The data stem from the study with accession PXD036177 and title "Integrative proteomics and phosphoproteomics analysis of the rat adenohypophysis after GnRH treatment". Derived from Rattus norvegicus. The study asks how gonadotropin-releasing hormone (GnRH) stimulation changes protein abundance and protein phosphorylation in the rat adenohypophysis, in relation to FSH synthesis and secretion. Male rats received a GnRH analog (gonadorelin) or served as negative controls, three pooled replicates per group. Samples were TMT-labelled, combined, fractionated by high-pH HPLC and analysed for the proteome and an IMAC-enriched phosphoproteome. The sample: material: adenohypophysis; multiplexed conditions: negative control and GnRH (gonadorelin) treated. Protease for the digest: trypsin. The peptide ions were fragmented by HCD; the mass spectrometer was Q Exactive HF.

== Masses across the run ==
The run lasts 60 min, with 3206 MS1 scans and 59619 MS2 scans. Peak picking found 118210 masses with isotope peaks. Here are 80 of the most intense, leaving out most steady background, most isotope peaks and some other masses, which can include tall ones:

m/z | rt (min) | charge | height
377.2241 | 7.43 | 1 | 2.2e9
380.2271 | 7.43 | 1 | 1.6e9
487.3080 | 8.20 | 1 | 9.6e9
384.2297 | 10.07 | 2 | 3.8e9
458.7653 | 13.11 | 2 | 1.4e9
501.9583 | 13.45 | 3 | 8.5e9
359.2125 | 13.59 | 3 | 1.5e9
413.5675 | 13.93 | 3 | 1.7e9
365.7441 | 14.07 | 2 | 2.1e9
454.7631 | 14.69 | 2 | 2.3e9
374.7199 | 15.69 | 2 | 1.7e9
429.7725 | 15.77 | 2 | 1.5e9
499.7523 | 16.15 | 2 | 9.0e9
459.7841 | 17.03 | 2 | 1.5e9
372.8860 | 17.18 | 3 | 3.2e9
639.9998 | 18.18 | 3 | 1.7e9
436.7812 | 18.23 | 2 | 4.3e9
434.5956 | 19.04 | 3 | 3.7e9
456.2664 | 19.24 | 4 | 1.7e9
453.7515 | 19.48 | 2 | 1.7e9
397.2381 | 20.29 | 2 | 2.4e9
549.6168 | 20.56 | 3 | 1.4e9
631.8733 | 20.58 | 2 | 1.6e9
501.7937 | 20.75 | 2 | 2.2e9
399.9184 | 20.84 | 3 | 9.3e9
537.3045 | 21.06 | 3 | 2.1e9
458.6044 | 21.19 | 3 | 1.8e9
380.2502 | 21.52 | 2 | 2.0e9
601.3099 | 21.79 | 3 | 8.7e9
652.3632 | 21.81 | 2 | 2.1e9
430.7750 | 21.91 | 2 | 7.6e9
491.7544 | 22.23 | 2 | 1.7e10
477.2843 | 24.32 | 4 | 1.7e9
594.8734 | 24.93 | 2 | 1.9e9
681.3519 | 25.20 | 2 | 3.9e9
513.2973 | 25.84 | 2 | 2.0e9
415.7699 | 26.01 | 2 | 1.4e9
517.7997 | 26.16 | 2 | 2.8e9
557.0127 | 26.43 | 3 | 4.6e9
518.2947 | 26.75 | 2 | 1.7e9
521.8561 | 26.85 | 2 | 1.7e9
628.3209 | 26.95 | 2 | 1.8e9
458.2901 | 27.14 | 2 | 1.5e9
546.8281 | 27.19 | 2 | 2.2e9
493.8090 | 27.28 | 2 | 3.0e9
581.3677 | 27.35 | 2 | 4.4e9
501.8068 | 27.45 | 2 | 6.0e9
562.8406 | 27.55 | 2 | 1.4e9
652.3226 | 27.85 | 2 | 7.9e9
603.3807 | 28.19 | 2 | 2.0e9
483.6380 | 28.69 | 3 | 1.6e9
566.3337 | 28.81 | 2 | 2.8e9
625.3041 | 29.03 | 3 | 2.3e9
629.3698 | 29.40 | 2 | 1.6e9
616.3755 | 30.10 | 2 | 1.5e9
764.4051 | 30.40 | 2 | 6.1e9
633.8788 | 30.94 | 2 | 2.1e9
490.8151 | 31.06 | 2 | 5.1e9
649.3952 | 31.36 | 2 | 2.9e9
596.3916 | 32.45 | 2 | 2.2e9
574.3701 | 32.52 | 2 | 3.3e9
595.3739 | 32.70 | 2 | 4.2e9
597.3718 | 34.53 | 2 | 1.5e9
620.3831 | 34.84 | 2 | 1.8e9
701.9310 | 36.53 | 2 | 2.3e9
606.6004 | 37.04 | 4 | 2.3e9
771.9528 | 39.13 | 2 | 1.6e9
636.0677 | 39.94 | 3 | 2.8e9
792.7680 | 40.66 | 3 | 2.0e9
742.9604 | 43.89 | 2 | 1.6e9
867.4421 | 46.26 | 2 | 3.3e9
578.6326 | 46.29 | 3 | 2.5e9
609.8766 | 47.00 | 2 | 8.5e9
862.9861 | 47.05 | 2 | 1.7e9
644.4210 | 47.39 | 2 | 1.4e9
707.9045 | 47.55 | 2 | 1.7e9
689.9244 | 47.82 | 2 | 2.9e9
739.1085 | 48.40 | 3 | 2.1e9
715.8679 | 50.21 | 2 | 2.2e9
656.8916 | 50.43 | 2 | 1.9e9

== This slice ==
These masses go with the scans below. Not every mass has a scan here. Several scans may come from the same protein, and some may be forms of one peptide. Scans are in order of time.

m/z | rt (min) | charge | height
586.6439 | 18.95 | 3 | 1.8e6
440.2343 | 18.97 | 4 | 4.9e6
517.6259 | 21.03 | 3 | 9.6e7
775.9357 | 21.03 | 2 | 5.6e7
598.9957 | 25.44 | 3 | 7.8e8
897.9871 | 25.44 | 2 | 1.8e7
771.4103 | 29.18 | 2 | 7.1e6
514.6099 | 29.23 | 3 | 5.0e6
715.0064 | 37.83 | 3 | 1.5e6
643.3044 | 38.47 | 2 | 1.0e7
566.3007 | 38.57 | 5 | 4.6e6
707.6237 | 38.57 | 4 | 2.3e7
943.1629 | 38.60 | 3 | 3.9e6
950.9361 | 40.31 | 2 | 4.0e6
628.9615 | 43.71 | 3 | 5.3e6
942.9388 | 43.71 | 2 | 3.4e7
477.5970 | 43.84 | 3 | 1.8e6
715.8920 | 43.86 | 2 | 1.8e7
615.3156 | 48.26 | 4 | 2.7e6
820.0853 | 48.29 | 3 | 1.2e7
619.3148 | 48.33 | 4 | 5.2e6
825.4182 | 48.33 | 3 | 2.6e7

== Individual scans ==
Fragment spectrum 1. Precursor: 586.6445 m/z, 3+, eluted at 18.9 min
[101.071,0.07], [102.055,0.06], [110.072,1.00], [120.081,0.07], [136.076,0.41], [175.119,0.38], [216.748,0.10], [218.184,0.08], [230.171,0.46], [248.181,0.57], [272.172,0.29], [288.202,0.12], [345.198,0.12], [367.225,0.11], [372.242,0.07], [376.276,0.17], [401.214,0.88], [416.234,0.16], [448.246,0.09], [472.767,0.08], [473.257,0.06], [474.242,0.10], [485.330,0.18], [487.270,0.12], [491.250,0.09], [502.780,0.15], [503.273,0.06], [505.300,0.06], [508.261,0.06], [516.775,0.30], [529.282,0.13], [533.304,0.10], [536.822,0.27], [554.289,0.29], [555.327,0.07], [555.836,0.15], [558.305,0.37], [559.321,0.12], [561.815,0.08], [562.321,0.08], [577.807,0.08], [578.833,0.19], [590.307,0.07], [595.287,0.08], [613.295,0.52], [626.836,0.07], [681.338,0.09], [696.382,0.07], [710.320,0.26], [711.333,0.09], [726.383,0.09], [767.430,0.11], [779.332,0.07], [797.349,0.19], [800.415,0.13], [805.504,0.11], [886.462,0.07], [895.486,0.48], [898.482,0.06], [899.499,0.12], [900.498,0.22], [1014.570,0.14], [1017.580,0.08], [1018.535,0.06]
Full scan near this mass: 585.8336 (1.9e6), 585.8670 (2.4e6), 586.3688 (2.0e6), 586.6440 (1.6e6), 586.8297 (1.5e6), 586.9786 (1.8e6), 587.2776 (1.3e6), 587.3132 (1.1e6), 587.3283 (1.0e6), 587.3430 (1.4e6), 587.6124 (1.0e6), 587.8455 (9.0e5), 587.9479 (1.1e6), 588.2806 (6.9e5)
Likeliest peptide: (tmt)-HELSAQHIPDPER
Est. probability: 0.99
Source protein: Programmed cell death 11 (Pdcd11, A0A8I6AB17)
Ions assigned:
110.072: imm H
401.214: y(3)
613.295: y(5)
895.486: b(6)
230.171: intact tag
175.119: y(1)
516.775: b(7)²⁺
767.430: b(5)
448.246: b(6)²⁺
726.383: y(6)
595.287: y(5)-H2O
696.382: b(4)
101.071: imm Q
102.055: imm E
508.261: b(7)-NH3²⁺

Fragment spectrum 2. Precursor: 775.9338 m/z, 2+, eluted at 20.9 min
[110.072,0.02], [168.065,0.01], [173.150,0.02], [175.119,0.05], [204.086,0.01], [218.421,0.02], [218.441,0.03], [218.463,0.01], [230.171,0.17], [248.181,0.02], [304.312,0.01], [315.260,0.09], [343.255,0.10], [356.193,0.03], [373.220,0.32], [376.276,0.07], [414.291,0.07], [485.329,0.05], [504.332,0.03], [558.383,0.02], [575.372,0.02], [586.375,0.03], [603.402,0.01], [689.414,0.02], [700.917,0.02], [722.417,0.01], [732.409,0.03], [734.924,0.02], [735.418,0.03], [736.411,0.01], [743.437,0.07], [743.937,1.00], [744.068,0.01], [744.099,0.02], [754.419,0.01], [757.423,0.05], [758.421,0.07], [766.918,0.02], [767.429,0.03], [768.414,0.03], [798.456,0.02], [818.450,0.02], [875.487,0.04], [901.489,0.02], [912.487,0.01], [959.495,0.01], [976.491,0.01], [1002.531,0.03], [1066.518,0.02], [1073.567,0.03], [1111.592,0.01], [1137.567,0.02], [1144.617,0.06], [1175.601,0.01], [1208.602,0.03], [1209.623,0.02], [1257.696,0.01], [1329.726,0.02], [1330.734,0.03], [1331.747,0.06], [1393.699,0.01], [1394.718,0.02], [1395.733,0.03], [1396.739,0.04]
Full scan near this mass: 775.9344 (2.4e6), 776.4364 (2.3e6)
Likeliest peptide: (tmt)-IAATM(ox)ENAQK(tmt)
Est. probability: 0.99
Source protein: Maltose/maltodextrin-binding periplasmic protein (malE, P0AEX9, Escherichia coli)
Ions assigned:
743.937: p-CH4SO²⁺
230.171: intact tag
343.255: b(1)
315.260: a(1)
376.276: y(1)
414.291: b(2)
1144.617: y(9)-CH4SO
485.329: b(3)
504.332: y(2)
767.429: p-NH3²⁺
1208.602: y(9)
586.375: b(4)
575.372: y(3)
689.414: y(4)
818.450: y(5)
901.489: y(6)-CH4SO
766.918: p-H2O²⁺
558.383: a(4)
1137.567: y(8)
798.456: b(6)-CH4SO
1111.592: b(9)-CH4SO
1175.601: b(9)
976.491: b(7)

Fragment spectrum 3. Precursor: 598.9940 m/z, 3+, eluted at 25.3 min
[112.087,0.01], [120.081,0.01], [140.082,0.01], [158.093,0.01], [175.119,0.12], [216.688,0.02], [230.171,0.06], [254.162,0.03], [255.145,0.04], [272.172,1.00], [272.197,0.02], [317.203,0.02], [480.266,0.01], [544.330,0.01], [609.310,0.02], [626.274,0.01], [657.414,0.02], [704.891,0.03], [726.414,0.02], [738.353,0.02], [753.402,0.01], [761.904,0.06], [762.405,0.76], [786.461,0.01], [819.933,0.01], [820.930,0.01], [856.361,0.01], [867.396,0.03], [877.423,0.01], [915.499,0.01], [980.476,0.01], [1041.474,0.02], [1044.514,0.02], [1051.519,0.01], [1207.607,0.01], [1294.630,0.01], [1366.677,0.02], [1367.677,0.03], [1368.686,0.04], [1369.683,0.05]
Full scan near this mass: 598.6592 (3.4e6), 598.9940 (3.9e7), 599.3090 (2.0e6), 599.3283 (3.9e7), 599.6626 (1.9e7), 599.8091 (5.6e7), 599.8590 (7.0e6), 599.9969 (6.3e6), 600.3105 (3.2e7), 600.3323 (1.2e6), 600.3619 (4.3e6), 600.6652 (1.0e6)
Likeliest peptide: (tmt)-SYEEELAK(tmt)DPR
Est. probability: 0.99
Source protein: Maltose/maltodextrin-binding periplasmic protein (malE, P0AEX9, Escherichia coli)
Ions assigned:
272.172: y(2)
762.405: b(9)²⁺
175.119: y(1)
230.171: intact tag
255.145: y(2)-NH3
704.891: b(8)²⁺
867.396: b(5)
254.162: y(2)-H2O
317.203: b(1)
609.310: b(3)
738.353: b(4)
657.414: internal-LAK(tmt)D
980.476: b(6)
158.093: y(1)-NH3
544.330: internal-AK(tmt)D
1051.519: b(7)
112.087: imm R-NH3
753.402: b(9)-H2O²⁺
480.266: b(2)

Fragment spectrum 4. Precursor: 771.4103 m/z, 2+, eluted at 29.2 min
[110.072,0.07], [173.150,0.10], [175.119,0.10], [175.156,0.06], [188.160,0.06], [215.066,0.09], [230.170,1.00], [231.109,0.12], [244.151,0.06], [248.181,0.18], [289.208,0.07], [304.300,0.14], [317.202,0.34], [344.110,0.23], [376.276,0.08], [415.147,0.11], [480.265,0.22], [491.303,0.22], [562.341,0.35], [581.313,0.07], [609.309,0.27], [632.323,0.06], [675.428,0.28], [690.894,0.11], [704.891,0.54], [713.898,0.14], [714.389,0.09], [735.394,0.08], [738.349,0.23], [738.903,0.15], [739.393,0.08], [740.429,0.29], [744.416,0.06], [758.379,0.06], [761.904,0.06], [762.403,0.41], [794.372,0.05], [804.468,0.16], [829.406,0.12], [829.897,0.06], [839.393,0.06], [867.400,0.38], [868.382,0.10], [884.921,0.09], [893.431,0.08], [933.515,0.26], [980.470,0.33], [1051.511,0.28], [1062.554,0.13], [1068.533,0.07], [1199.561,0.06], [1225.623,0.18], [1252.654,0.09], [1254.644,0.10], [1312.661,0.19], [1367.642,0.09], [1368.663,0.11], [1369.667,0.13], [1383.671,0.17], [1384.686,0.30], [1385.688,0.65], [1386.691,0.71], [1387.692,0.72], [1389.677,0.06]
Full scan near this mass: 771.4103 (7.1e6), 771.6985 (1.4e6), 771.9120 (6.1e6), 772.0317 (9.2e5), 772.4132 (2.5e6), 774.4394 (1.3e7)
Compared with scan 3, the neutral mass is about 253.15 Da lighter. Recurring here: scan 3's b(1), b(2), b(3), b(4), b(5), b(6), b(7) and b(8)²⁺.
Likeliest peptide: (tmt)-SYEEELAK(tmt)D
Est. probability: 0.99
Source protein: Maltose/maltodextrin-binding periplasmic protein (malE, P0AEX9, Escherichia coli)
Ions assigned:
230.170: intact tag
704.891: b(8)²⁺
762.403: p-H2O²⁺
867.400: b(5)
562.341: y(3)
317.202: b(1)
980.470: b(6)
675.428: y(4)
1051.511: b(7)
609.309: b(3)
933.515: y(6)
738.349: b(4)
491.303: y(2)
480.265: b(2)
1225.623: y(8)
804.468: y(5)
1062.554: y(7)
289.208: a(1)
581.313: a(3)

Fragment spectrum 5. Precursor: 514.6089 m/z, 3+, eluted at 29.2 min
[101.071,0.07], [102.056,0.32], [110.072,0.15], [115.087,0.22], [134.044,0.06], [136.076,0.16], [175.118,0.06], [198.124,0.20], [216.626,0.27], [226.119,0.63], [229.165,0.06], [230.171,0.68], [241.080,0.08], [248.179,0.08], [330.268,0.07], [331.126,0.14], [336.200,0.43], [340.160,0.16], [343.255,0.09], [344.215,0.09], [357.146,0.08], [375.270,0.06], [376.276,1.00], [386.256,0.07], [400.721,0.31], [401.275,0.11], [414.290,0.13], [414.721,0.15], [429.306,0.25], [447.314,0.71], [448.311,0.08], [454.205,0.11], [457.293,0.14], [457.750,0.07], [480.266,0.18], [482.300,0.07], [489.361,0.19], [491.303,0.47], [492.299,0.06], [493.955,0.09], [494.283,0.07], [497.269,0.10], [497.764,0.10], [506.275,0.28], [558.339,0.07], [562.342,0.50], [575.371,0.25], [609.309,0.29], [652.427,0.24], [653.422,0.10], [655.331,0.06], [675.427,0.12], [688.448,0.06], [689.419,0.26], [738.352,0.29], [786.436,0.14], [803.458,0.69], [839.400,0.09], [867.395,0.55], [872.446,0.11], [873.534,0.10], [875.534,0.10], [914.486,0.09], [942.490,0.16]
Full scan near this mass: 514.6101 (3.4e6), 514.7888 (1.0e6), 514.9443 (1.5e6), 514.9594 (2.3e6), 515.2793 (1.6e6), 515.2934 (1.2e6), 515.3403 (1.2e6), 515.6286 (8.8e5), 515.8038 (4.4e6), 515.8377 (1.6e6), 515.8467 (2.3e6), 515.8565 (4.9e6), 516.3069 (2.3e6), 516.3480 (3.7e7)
Same neutral mass as scan 4, at another charge and at about the same time. Shared peaks include that scan's b(2), b(3), b(4), b(5), y(2), y(3) and y(4).
Likeliest peptide: (tmt)-SYEEELAK(tmt)D
Est. probability: 0.99
Source protein: Maltose/maltodextrin-binding periplasmic protein (malE, P0AEX9, Escherichia coli)
Ions assigned:
230.171: intact tag
867.395: b(5)
562.342: y(3)
491.303: y(2)
102.056: imm E
609.309: b(3)
738.352: b(4)
480.266: b(2)
136.076: imm Y
675.427: y(4)
839.400: a(5)
134.044: y(1)

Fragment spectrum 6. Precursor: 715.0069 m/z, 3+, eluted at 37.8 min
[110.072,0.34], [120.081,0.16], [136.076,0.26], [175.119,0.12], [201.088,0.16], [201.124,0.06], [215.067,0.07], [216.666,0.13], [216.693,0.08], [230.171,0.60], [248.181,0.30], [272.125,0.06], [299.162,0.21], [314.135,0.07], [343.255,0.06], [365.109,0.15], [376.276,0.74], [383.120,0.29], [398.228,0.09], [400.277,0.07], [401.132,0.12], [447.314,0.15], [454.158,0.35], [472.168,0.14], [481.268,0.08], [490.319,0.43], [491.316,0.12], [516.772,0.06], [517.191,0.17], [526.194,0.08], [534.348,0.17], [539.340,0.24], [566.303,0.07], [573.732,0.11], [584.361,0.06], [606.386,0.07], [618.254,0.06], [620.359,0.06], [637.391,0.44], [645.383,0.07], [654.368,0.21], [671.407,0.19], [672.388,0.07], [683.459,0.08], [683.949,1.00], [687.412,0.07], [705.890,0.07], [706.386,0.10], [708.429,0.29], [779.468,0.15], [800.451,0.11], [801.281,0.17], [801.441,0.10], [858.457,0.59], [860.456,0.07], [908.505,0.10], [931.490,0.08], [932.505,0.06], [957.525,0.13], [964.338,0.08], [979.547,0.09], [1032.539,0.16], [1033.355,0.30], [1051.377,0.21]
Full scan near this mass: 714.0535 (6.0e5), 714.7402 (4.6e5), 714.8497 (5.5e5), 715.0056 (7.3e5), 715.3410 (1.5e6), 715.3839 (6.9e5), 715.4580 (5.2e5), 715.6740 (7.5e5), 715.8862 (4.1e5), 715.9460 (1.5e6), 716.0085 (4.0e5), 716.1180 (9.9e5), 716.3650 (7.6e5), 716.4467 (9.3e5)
Likeliest peptide: HM(ox)NADTDYSIAEAAFNK(tmt)
Est. probability: 0.95
Source protein: Maltose/maltodextrin-binding periplasmic protein (malE, P0AEX9, Escherichia coli)
Ions assigned:
376.276: y(1)
230.171: intact tag
637.391: y(3)
490.319: y(2)
110.072: imm H
1033.355: b(9)-H2O
708.429: y(4)
136.076: imm Y
1051.377: b(9)
801.281: b(7)
517.191: b(9)-H2O²⁺
120.081: imm F
779.468: y(5)
573.732: b(10)-H2O²⁺
908.505: y(6)
979.547: y(7)
964.338: b(8)
481.268: y(7)-H2O²⁺
526.194: b(9)²⁺
618.254: b(11)²⁺
620.359: y(3)-NH3
272.125: internal-AEA

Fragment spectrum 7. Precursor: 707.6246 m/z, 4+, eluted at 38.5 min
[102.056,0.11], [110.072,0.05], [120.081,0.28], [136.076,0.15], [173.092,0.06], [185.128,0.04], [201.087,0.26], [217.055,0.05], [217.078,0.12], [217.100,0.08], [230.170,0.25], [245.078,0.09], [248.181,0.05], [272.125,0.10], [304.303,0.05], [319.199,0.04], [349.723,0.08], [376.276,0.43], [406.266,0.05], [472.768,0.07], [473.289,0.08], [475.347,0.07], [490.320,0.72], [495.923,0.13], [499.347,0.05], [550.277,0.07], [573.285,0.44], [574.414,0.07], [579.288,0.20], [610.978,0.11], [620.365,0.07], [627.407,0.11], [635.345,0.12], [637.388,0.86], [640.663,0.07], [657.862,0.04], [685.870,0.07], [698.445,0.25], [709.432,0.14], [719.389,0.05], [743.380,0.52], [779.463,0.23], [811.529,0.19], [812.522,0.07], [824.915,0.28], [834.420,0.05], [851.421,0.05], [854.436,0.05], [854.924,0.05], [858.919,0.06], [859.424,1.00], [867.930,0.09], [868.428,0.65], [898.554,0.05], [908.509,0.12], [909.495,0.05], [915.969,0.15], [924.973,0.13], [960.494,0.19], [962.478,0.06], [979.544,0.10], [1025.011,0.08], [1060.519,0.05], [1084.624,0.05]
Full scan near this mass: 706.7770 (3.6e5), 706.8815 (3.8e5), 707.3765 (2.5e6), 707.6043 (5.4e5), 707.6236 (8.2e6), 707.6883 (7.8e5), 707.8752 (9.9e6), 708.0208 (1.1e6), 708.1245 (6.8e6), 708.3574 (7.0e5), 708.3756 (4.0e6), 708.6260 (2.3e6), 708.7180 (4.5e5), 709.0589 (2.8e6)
Compared with scan 6, the neutral mass is about 684.47 Da heavier. Shared peaks include scan 6's y(1), y(2), y(3), y(5), y(6) and y(7). Shifted by that mass, divided by the ion's charge: scan 6's b(9)²⁺ to 868.428 (b(11)²⁺ here), b(11)²⁺ to 960.494 (b(13)²⁺ here).
Likeliest peptide: (tmt)-NK(tmt)HMNADTDYSIAEAAFNK(tmt)
Est. probability: 0.99
Source protein: Maltose/maltodextrin-binding periplasmic protein (malE, P0AEX9, Escherichia coli)
Ions assigned:
859.424: b(11)-H2O²⁺
637.388: y(3)
490.320: y(2)
868.428: b(11)²⁺
743.380: b(9)²⁺
376.276: y(1)
824.915: b(10)²⁺
120.081: imm F
201.087: internal-AE
230.170: intact tag
779.463: y(5)
579.288: b(11)³⁺
960.494: b(13)²⁺
136.076: imm Y
915.969: b(12)-H2O²⁺
495.923: b(9)³⁺
924.973: b(12)²⁺
635.345: b(7)²⁺
908.509: y(6)
102.056: imm E
272.125: internal-AEA
979.544: y(7)
473.289: y(2)-NH3
1025.011: b(14)²⁺
620.365: y(3)-NH3
640.663: b(13)³⁺
550.277: b(10)³⁺
685.870: b(8)²⁺
173.092: internal-AE-CO
1060.519: b(15)²⁺
110.072: imm H
185.128: internal-IA
319.199: y(3)²⁺

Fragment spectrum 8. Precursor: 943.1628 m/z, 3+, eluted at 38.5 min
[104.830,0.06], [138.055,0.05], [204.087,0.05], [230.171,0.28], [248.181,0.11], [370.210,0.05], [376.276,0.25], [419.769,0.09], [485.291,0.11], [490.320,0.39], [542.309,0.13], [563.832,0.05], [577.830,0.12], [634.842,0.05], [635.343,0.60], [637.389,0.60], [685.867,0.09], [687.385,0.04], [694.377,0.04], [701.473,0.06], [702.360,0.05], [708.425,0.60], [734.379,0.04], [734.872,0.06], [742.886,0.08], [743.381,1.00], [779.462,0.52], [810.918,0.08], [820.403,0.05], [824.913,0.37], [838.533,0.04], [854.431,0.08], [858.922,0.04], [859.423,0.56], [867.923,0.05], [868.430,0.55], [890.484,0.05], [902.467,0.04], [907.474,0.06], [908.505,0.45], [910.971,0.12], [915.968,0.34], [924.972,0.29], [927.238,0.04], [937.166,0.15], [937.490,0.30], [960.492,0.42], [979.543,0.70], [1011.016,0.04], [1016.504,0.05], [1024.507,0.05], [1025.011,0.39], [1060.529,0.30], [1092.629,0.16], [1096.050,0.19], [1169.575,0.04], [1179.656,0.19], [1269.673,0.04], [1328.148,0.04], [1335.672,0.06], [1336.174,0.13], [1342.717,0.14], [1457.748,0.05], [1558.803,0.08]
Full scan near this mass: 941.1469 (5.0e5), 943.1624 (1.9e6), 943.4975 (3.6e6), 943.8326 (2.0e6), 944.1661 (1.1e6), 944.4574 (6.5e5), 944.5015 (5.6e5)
The same neutral mass as scan 7, in a different charge state and at about the same time. Shared peaks include that scan's b(14)²⁺, b(15)²⁺, y(1), y(2), y(3), y(5), y(6) and y(7).
Likeliest peptide: (tmt)-NK(tmt)HMNADTDYSIAEAAFNK(tmt)
Est. probability: 0.99
Source protein: Maltose/maltodextrin-binding periplasmic protein (malE, P0AEX9, Escherichia coli)
Ions assigned:
743.381: b(9)²⁺
979.543: y(7)
708.425: y(4)
637.389: y(3)
635.343: b(7)²⁺
859.423: b(11)-H2O²⁺
868.430: b(11)²⁺
779.462: y(5)
908.505: y(6)
960.492: b(13)²⁺
1025.011: b(14)²⁺
490.320: y(2)
824.913: b(10)²⁺
915.968: b(12)-H2O²⁺
937.490: p-NH3³⁺
1060.529: b(15)²⁺
924.972: b(12)²⁺
230.171: intact tag
376.276: y(1)
1179.656: y(9)
1096.050: b(16)²⁺
1092.629: y(8)
937.166: p-H2O³⁺
1342.717: y(10)
542.309: b(5)²⁺
577.830: b(6)²⁺
485.291: b(4)²⁺
685.867: b(8)²⁺
419.769: b(3)²⁺
1558.803: y(12)
701.473: b(2)
734.872: b(9)-NH3²⁺
1457.748: y(11)
1016.504: b(14)-NH3²⁺
838.533: b(3)
1169.575: b(17)²⁺
1269.673: b(7)
734.379: b(9)-H2O²⁺

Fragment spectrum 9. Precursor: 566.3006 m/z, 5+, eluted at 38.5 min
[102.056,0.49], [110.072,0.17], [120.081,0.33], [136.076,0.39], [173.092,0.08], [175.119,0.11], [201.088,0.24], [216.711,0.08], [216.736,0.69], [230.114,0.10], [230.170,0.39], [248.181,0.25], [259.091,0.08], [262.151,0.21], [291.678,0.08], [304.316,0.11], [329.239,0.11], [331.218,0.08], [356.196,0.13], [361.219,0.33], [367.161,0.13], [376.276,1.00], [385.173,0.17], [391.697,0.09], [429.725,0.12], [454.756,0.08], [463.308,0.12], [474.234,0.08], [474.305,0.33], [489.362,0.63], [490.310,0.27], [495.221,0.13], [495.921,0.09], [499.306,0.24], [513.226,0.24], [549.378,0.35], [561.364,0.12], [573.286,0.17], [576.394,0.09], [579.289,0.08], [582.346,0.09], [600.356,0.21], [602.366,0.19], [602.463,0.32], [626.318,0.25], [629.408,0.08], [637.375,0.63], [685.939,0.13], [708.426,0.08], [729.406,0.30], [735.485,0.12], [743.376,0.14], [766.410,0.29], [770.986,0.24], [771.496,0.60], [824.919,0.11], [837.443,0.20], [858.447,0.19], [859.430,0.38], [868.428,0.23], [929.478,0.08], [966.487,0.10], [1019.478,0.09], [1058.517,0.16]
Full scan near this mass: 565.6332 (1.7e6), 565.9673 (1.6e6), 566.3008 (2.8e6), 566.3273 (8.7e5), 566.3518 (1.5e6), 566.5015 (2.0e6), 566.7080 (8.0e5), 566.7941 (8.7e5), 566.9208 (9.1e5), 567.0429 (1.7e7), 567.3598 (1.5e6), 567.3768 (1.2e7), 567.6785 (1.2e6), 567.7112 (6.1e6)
Same neutral mass as scan 8, at another charge and at about the same time. The peaks in common include scan 8's b(9)²⁺, b(10)²⁺, b(11)²⁺, y(1), y(2), y(3) and y(4).
Likeliest peptide: (tmt)-NK(tmt)HMNADTDYSIAEAAFNK(tmt)
Est. probability: 0.90
Source protein: Maltose/maltodextrin-binding periplasmic protein (malE, P0AEX9, Escherichia coli)
Ions assigned:
376.276: y(1)
637.375: y(3)
102.056: imm E
136.076: imm Y
230.170: intact tag
859.430: b(11)-H2O²⁺
120.081: imm F
490.310: y(2)
868.428: b(11)²⁺
110.072: imm H
743.376: b(9)²⁺
824.919: b(10)²⁺
495.921: b(9)³⁺
708.426: y(4)
454.756: y(6)²⁺
579.289: b(11)³⁺

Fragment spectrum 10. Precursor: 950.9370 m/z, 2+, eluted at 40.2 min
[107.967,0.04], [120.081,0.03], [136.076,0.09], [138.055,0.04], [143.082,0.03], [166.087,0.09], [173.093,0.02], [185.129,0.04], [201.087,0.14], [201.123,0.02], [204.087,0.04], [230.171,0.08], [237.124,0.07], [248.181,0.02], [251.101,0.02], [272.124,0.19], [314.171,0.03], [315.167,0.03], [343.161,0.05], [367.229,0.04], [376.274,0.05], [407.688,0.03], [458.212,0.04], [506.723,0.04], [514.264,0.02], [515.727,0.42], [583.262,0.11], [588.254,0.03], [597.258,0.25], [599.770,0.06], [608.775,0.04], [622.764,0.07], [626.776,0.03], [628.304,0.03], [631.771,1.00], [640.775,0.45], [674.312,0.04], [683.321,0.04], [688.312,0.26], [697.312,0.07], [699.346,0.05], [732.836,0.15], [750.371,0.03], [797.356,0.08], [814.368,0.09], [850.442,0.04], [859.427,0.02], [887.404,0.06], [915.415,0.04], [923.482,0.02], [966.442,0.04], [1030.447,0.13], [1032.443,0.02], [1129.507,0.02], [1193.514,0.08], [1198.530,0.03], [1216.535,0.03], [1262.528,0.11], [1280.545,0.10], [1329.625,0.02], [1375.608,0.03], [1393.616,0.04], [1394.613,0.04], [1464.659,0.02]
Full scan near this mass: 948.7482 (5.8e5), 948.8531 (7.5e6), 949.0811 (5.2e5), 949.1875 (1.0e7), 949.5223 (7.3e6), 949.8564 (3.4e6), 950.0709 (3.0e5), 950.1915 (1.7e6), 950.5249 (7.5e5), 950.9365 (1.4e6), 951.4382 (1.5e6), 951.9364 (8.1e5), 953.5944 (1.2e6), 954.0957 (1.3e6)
Likeliest peptide: (tmt)-HM(ox)NADTDYSIAEAAF
Est. probability: 0.99
Source protein: Maltose/maltodextrin-binding periplasmic protein (malE, P0AEX9, Escherichia coli)
Ions assigned:
631.771: b(9)-H2O²⁺
640.775: b(9)²⁺
515.727: b(7)²⁺
688.312: b(10)-H2O²⁺
597.258: b(8)²⁺
272.124: internal-AEA
732.836: b(11)²⁺
201.087: internal-AE
1030.447: b(7)
1262.528: b(9)-H2O
1280.545: b(9)
136.076: imm Y
166.087: y(1)
814.368: b(5)
797.356: b(12)²⁺
1193.514: b(8)
230.171: intact tag
237.124: y(2)
697.312: b(10)²⁺
343.161: internal-AEAA
699.346: b(4)
185.129: internal-IA
506.723: b(7)-H2O²⁺
1394.613: b(10) M+1
367.229: b(1)
1393.616: b(10)
915.415: b(6)
966.442: b(7)-CH4SO
750.371: b(5)-CH4SO
120.081: imm F
143.082: internal-AA
628.304: b(3)
1375.608: b(10)-H2O
1216.535: b(9)-CH4SO
588.254: b(8)-H2O²⁺
314.171: internal-IAE
514.264: b(2)
1329.625: b(10)-CH4SO
251.101: internal-YS
1464.659: b(11)
1129.507: b(8)-CH4SO
173.093: internal-AE-CO
201.123: internal-SI

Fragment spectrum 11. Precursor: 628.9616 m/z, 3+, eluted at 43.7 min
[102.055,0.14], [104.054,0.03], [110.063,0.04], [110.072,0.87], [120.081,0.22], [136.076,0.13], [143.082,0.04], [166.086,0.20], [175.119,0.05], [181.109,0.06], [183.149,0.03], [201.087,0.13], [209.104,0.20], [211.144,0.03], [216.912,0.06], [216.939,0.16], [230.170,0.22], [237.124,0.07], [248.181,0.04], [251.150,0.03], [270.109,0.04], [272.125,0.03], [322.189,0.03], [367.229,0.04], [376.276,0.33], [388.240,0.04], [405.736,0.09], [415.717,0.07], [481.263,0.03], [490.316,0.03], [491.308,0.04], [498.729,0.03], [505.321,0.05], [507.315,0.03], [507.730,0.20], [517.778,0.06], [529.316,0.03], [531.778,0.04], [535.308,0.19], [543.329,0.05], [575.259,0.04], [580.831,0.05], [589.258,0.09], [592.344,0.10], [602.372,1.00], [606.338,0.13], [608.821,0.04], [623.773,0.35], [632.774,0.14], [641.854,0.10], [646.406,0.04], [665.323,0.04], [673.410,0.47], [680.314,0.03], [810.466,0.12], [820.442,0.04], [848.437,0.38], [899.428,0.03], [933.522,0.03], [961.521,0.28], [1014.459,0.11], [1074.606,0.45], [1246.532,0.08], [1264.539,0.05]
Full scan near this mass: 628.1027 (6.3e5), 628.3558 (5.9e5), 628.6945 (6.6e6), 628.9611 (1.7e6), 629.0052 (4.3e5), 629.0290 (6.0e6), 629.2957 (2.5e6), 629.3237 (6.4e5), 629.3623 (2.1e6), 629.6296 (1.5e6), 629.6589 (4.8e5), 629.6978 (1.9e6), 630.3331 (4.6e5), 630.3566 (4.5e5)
Compared with scan 10, this peptide measures about 16.00 Da lighter. The peaks in common include scan 10's b(1), y(1) and y(2). Moved by the same mass, divided by the ion's charge: that scan's b(6) to 899.428, b(7) to 1014.459, b(7)²⁺ to 507.730, b(8)²⁺ to 589.258, b(9) to 1264.539.
Likeliest peptide: (tmt)-HMNADTDYSIAEAAF
Est. probability: 0.99
Source protein: Maltose/maltodextrin-binding periplasmic protein (malE, P0AEX9, Escherichia coli)
Ions assigned:
110.072: imm H
623.773: b(9)-H2O²⁺
120.081: imm F
230.170: intact tag
507.730: b(7)²⁺
166.086: y(1)
632.774: b(9)²⁺
102.055: imm E
136.076: imm Y
1014.459: b(7)
589.258: b(8)²⁺
1246.532: b(9)-H2O
237.124: y(2)
1264.539: b(9)
367.229: b(1)
680.314: b(10)-H2O²⁺
498.729: b(7)-H2O²⁺
104.054: imm M
272.125: internal-AEA
899.428: b(6)

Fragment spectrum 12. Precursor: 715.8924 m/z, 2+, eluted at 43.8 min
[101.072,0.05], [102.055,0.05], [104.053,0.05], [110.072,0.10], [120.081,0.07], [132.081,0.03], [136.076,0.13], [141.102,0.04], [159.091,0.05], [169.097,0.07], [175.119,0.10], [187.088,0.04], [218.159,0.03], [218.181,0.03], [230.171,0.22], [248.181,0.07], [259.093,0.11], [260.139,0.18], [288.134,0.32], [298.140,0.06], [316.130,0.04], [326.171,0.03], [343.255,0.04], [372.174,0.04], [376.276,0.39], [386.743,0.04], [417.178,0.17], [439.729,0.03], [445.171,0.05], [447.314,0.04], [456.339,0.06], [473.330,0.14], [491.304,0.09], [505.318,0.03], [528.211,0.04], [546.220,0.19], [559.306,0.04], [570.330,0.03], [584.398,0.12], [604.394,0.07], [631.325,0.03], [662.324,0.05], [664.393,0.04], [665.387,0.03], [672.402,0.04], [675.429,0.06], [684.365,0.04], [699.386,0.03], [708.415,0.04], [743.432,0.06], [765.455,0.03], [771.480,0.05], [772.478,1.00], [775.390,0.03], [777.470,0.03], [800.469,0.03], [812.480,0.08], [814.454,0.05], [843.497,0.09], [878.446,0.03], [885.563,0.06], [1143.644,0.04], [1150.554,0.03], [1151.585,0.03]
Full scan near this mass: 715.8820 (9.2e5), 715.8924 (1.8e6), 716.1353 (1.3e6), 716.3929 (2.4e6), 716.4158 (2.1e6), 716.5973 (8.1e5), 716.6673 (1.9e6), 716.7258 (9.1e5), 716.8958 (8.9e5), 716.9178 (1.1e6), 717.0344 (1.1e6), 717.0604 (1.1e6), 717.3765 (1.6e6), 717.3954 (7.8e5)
Likeliest peptide: TWEEIPALDK(tmt)
Est. probability: 0.99
Source protein: Maltose/maltodextrin-binding periplasmic protein (malE, P0AEX9, Escherichia coli)
Ions assigned:
772.478: y(5)
376.276: y(1)
288.134: b(2)
230.171: intact tag
546.220: b(4)
260.139: a(2)
417.178: b(3)
259.093: internal-EE
491.304: y(2)
604.394: y(3)
169.097: internal-PA
885.563: y(6)
675.429: y(4)
159.091: imm W
445.171: internal-WEE
102.055: imm E
528.211: b(4)-H2O
386.743: y(5)²⁺
141.102: internal-PA-CO
1143.644: y(8)
316.130: internal-WE

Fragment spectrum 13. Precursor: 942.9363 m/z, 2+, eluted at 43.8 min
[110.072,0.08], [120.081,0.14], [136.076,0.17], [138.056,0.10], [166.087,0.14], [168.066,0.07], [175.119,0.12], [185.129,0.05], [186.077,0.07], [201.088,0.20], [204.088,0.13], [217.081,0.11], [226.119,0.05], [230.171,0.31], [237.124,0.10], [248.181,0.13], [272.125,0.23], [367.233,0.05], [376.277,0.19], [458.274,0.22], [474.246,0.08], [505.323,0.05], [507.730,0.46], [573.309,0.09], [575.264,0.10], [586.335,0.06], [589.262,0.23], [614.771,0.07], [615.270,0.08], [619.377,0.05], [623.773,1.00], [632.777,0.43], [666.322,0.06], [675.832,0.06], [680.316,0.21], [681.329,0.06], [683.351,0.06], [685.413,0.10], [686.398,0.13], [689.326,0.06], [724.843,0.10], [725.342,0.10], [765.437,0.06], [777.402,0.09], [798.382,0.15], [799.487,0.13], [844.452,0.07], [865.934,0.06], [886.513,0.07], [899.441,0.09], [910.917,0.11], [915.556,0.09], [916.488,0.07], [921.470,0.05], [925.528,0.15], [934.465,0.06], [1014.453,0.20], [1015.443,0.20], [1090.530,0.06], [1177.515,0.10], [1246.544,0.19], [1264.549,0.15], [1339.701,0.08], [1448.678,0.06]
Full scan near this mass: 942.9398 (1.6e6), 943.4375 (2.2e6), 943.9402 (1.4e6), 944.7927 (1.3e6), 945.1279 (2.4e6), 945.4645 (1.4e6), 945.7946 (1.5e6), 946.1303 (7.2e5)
Same neutral mass as scan 11, in a different charge state and at about the same time. Shared peaks include scan 11's b(6), b(7), b(7)²⁺, b(8)²⁺, b(9), b(9)²⁺, y(1) and y(2).
Likeliest peptide: (tmt)-HMNADTDYSIAEAAF
Est. probability: 0.99
Source protein: Maltose/maltodextrin-binding periplasmic protein (malE, P0AEX9, Escherichia coli)
Ions assigned:
623.773: b(9)-H2O²⁺
507.730: b(7)²⁺
632.777: b(9)²⁺
230.171: intact tag
589.262: b(8)²⁺
272.125: internal-AEA
680.316: b(10)-H2O²⁺
1014.453: b(7)
201.088: internal-AE
1246.544: b(9)-H2O
136.076: imm Y
798.382: b(5)
1264.549: b(9)
120.081: imm F
166.087: y(1)
217.081: internal-DT
1177.515: b(8)
237.124: y(2)
725.342: b(11)²⁺ M+1
724.843: b(11)²⁺
899.441: b(6)
110.072: imm H
666.322: b(4)-NH3
689.326: b(10)²⁺
1448.678: b(11)
683.351: b(4)
367.233: b(1)
185.129: internal-IA

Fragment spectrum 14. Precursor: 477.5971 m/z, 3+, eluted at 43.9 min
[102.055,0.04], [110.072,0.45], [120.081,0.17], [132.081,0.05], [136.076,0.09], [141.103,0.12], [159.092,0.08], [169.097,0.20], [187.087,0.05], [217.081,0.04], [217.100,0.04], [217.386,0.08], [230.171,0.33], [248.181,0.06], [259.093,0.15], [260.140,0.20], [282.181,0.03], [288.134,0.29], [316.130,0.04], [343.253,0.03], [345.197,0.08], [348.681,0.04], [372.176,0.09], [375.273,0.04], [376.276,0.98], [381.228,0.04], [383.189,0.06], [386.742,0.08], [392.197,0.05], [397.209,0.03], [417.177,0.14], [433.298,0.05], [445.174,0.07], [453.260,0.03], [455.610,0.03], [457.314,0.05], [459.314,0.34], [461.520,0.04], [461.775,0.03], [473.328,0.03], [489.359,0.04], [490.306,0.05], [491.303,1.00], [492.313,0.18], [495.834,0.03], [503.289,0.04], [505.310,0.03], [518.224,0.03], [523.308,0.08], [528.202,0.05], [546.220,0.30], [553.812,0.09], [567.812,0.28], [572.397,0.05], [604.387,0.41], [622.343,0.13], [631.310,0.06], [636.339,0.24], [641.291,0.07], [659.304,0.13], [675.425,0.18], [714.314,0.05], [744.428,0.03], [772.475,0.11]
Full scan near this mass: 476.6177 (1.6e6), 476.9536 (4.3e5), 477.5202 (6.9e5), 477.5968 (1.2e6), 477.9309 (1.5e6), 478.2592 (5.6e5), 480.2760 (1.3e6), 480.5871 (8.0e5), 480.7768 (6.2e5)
The same neutral mass as scan 12, at another charge and at about the same time. The peaks in common include scan 12's b(3), b(4), y(1), y(2), y(3), y(4), y(5) and y(5)²⁺.
Likeliest peptide: TWEEIPALDK(tmt)
Est. probability: 0.99
Source protein: Maltose/maltodextrin-binding periplasmic protein (malE, P0AEX9, Escherichia coli)
Ions assigned:
491.303: y(2)
376.276: y(1)
604.387: y(3)
230.171: intact tag
546.220: b(4)
288.134: b(2)
260.140: a(2)
169.097: internal-PA
675.425: y(4)
259.093: internal-EE
417.177: b(3)
659.304: b(5)
141.103: internal-PA-CO
772.475: y(5)
372.176: internal-EEI
386.742: y(5)²⁺
159.092: imm W
641.291: b(5)-H2O
445.174: internal-WEE
631.310: a(5)
102.055: imm E
316.130: internal-WE
282.181: internal-IPA
397.209: internal-PALD
518.224: a(4)

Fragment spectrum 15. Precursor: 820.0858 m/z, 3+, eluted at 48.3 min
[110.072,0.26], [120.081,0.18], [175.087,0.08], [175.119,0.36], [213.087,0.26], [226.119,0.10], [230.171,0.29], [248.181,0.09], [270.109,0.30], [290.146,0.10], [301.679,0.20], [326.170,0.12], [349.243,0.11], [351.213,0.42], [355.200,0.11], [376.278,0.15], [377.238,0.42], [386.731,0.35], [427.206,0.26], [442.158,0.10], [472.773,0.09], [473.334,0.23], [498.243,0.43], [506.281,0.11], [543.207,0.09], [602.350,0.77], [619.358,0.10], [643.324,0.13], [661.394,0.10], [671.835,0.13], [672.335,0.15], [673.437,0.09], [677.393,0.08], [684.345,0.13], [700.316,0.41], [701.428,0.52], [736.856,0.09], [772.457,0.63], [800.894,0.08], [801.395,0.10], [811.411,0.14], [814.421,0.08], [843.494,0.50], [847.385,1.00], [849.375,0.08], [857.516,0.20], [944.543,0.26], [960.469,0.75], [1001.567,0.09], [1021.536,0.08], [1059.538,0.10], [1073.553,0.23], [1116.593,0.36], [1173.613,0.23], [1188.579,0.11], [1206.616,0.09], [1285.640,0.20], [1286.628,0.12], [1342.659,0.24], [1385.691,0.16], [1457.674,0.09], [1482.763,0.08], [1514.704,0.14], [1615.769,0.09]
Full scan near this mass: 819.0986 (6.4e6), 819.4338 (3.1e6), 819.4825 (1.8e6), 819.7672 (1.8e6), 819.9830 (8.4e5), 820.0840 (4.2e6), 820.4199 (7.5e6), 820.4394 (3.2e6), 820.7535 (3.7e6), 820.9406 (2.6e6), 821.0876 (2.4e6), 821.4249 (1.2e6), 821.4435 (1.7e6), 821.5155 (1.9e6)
Likeliest peptide: (tmt)-FPQVAATGDGPDIIFW(ox)AHDR
Est. probability: 0.90
Source protein: Maltose/maltodextrin-binding periplasmic protein (malE, P0AEX9, Escherichia coli)
Ions assigned:
847.385: y(6)
602.350: b(3)
960.469: y(7)
772.457: b(5)
843.494: b(6)
498.243: y(4)
377.238: b(1)
700.316: y(5)
175.119: y(1)
1116.593: b(9)
270.109: internal-DGP
230.171: intact tag
944.543: b(7)
213.087: internal-PD
110.072: imm H
427.206: y(3)
1342.659: y(11)
1173.613: b(10)
1073.553: y(8)
1285.640: y(10)
120.081: imm F
1385.691: b(12)
672.335: y(11)²⁺ M+1
1514.704: y(13)
643.324: y(10)²⁺
671.835: y(11)²⁺
326.170: internal-PDI
1188.579: y(9)
349.243: a(1)
290.146: y(2)
226.119: internal-PQ
1457.674: y(12)
1001.567: b(8)

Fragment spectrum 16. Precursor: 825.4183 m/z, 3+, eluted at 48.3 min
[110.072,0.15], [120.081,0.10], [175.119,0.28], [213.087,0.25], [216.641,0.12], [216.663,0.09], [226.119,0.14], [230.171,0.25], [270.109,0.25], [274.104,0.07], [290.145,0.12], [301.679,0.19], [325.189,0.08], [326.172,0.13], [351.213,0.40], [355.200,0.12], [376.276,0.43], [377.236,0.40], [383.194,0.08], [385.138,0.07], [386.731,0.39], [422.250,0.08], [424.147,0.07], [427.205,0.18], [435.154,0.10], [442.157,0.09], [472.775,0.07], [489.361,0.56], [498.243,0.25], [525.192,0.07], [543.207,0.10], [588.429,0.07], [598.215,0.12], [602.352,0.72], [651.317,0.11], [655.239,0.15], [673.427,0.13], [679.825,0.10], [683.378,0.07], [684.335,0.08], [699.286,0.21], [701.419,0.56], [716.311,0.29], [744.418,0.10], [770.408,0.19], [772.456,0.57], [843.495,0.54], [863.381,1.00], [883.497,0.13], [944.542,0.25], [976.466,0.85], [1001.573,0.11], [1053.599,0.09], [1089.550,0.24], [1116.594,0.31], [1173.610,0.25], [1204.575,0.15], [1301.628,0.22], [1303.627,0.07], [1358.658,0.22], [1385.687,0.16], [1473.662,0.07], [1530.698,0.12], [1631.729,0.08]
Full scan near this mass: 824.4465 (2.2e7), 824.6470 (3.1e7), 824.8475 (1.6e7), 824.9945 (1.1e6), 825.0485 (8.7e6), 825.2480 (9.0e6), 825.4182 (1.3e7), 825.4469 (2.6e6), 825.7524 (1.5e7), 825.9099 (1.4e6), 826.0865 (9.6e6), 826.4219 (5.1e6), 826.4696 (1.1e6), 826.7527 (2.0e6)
Compared with scan 15, the neutral mass is about 16.00 Da heavier. Recurring here: scan 15's b(7), b(9), b(10), b(12), y(1), y(2), y(3) and y(4). Moved by the same mass: scan 15's y(5) to 716.311, y(6) to 863.381, y(7) to 976.466, y(8) to 1089.550, y(9) to 1204.575.
Likeliest peptide: (tmt)-FPQVAATGDGPDIIFW(diox)AHDR
Est. probability: 0.90
Source protein: Maltose/maltodextrin-binding periplasmic protein (malE, P0AEX9, Escherichia coli)
Ions assigned:
863.381: y(6)
976.466: y(7)
602.352: b(3)
772.456: b(5)
701.419: b(4)
843.495: b(6)
377.236: b(1)
1116.594: b(9)
716.311: y(5)
175.119: y(1)
1173.610: b(10)
230.171: intact tag
498.243: y(4)
944.542: b(7)
270.109: internal-DGP
213.087: internal-PD
1089.550: y(8)
1358.658: y(11)
1301.628: y(10)
699.286: y(5)-NH3
427.205: y(3)
1385.687: b(12)
1204.575: y(9)
110.072: imm H
226.119: internal-PQ
673.427: a(4)
326.172: internal-PDI
290.145: y(2)
1530.698: y(13)
651.317: y(10)²⁺
120.081: imm F
679.825: y(11)²⁺
383.194: internal-GPDI
325.189: internal-PQV
274.104: internal-TGD
385.138: internal-DGPD

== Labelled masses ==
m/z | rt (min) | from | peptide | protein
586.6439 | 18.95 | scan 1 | (tmt)-HELSAQHIPDPER | Pdcd11
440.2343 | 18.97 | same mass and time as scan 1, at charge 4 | (tmt)-HELSAQHIPDPER | Pdcd11
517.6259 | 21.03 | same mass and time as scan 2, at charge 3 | (tmt)-IAATM(ox)ENAQK(tmt) | malE
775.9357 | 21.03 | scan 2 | (tmt)-IAATM(ox)ENAQK(tmt) | malE
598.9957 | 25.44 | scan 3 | (tmt)-SYEEELAK(tmt)DPR | malE
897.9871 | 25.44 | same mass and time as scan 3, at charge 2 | (tmt)-SYEEELAK(tmt)DPR | malE
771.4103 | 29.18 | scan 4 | (tmt)-SYEEELAK(tmt)D | malE
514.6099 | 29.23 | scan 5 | (tmt)-SYEEELAK(tmt)D | malE
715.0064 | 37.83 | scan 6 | HM(ox)NADTDYSIAEAAFNK(tmt) | malE
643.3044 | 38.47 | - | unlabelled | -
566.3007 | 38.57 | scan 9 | (tmt)-NK(tmt)HMNADTDYSIAEAAFNK(tmt) | malE
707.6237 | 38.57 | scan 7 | (tmt)-NK(tmt)HMNADTDYSIAEAAFNK(tmt) | malE
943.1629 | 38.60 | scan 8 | (tmt)-NK(tmt)HMNADTDYSIAEAAFNK(tmt) | malE
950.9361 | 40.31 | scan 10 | (tmt)-HM(ox)NADTDYSIAEAAF | malE
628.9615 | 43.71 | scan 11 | (tmt)-HMNADTDYSIAEAAF | malE
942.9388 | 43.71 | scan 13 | (tmt)-HMNADTDYSIAEAAF | malE
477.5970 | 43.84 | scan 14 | TWEEIPALDK(tmt) | malE
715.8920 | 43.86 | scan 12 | TWEEIPALDK(tmt) | malE
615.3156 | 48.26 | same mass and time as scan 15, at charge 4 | (tmt)-FPQVAATGDGPDIIFW(ox)AHDR | malE
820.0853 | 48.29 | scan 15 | (tmt)-FPQVAATGDGPDIIFW(ox)AHDR | malE
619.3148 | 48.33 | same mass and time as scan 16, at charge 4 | (tmt)-FPQVAATGDGPDIIFW(diox)AHDR | malE
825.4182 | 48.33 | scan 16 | (tmt)-FPQVAATGDGPDIIFW(diox)AHDR | malE

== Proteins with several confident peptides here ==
- Scans 2, 3, 4, 5, 6, 7, 8, 9, 10, 11, 12, 13, 14, 15 and 16: 8 peptides of Maltose/maltodextrin-binding periplasmic protein (malE, P0AEX9, Escherichia coli). These scans cover residues 73-92, 154-163, 227-245 and 332-352 of its 396 residues.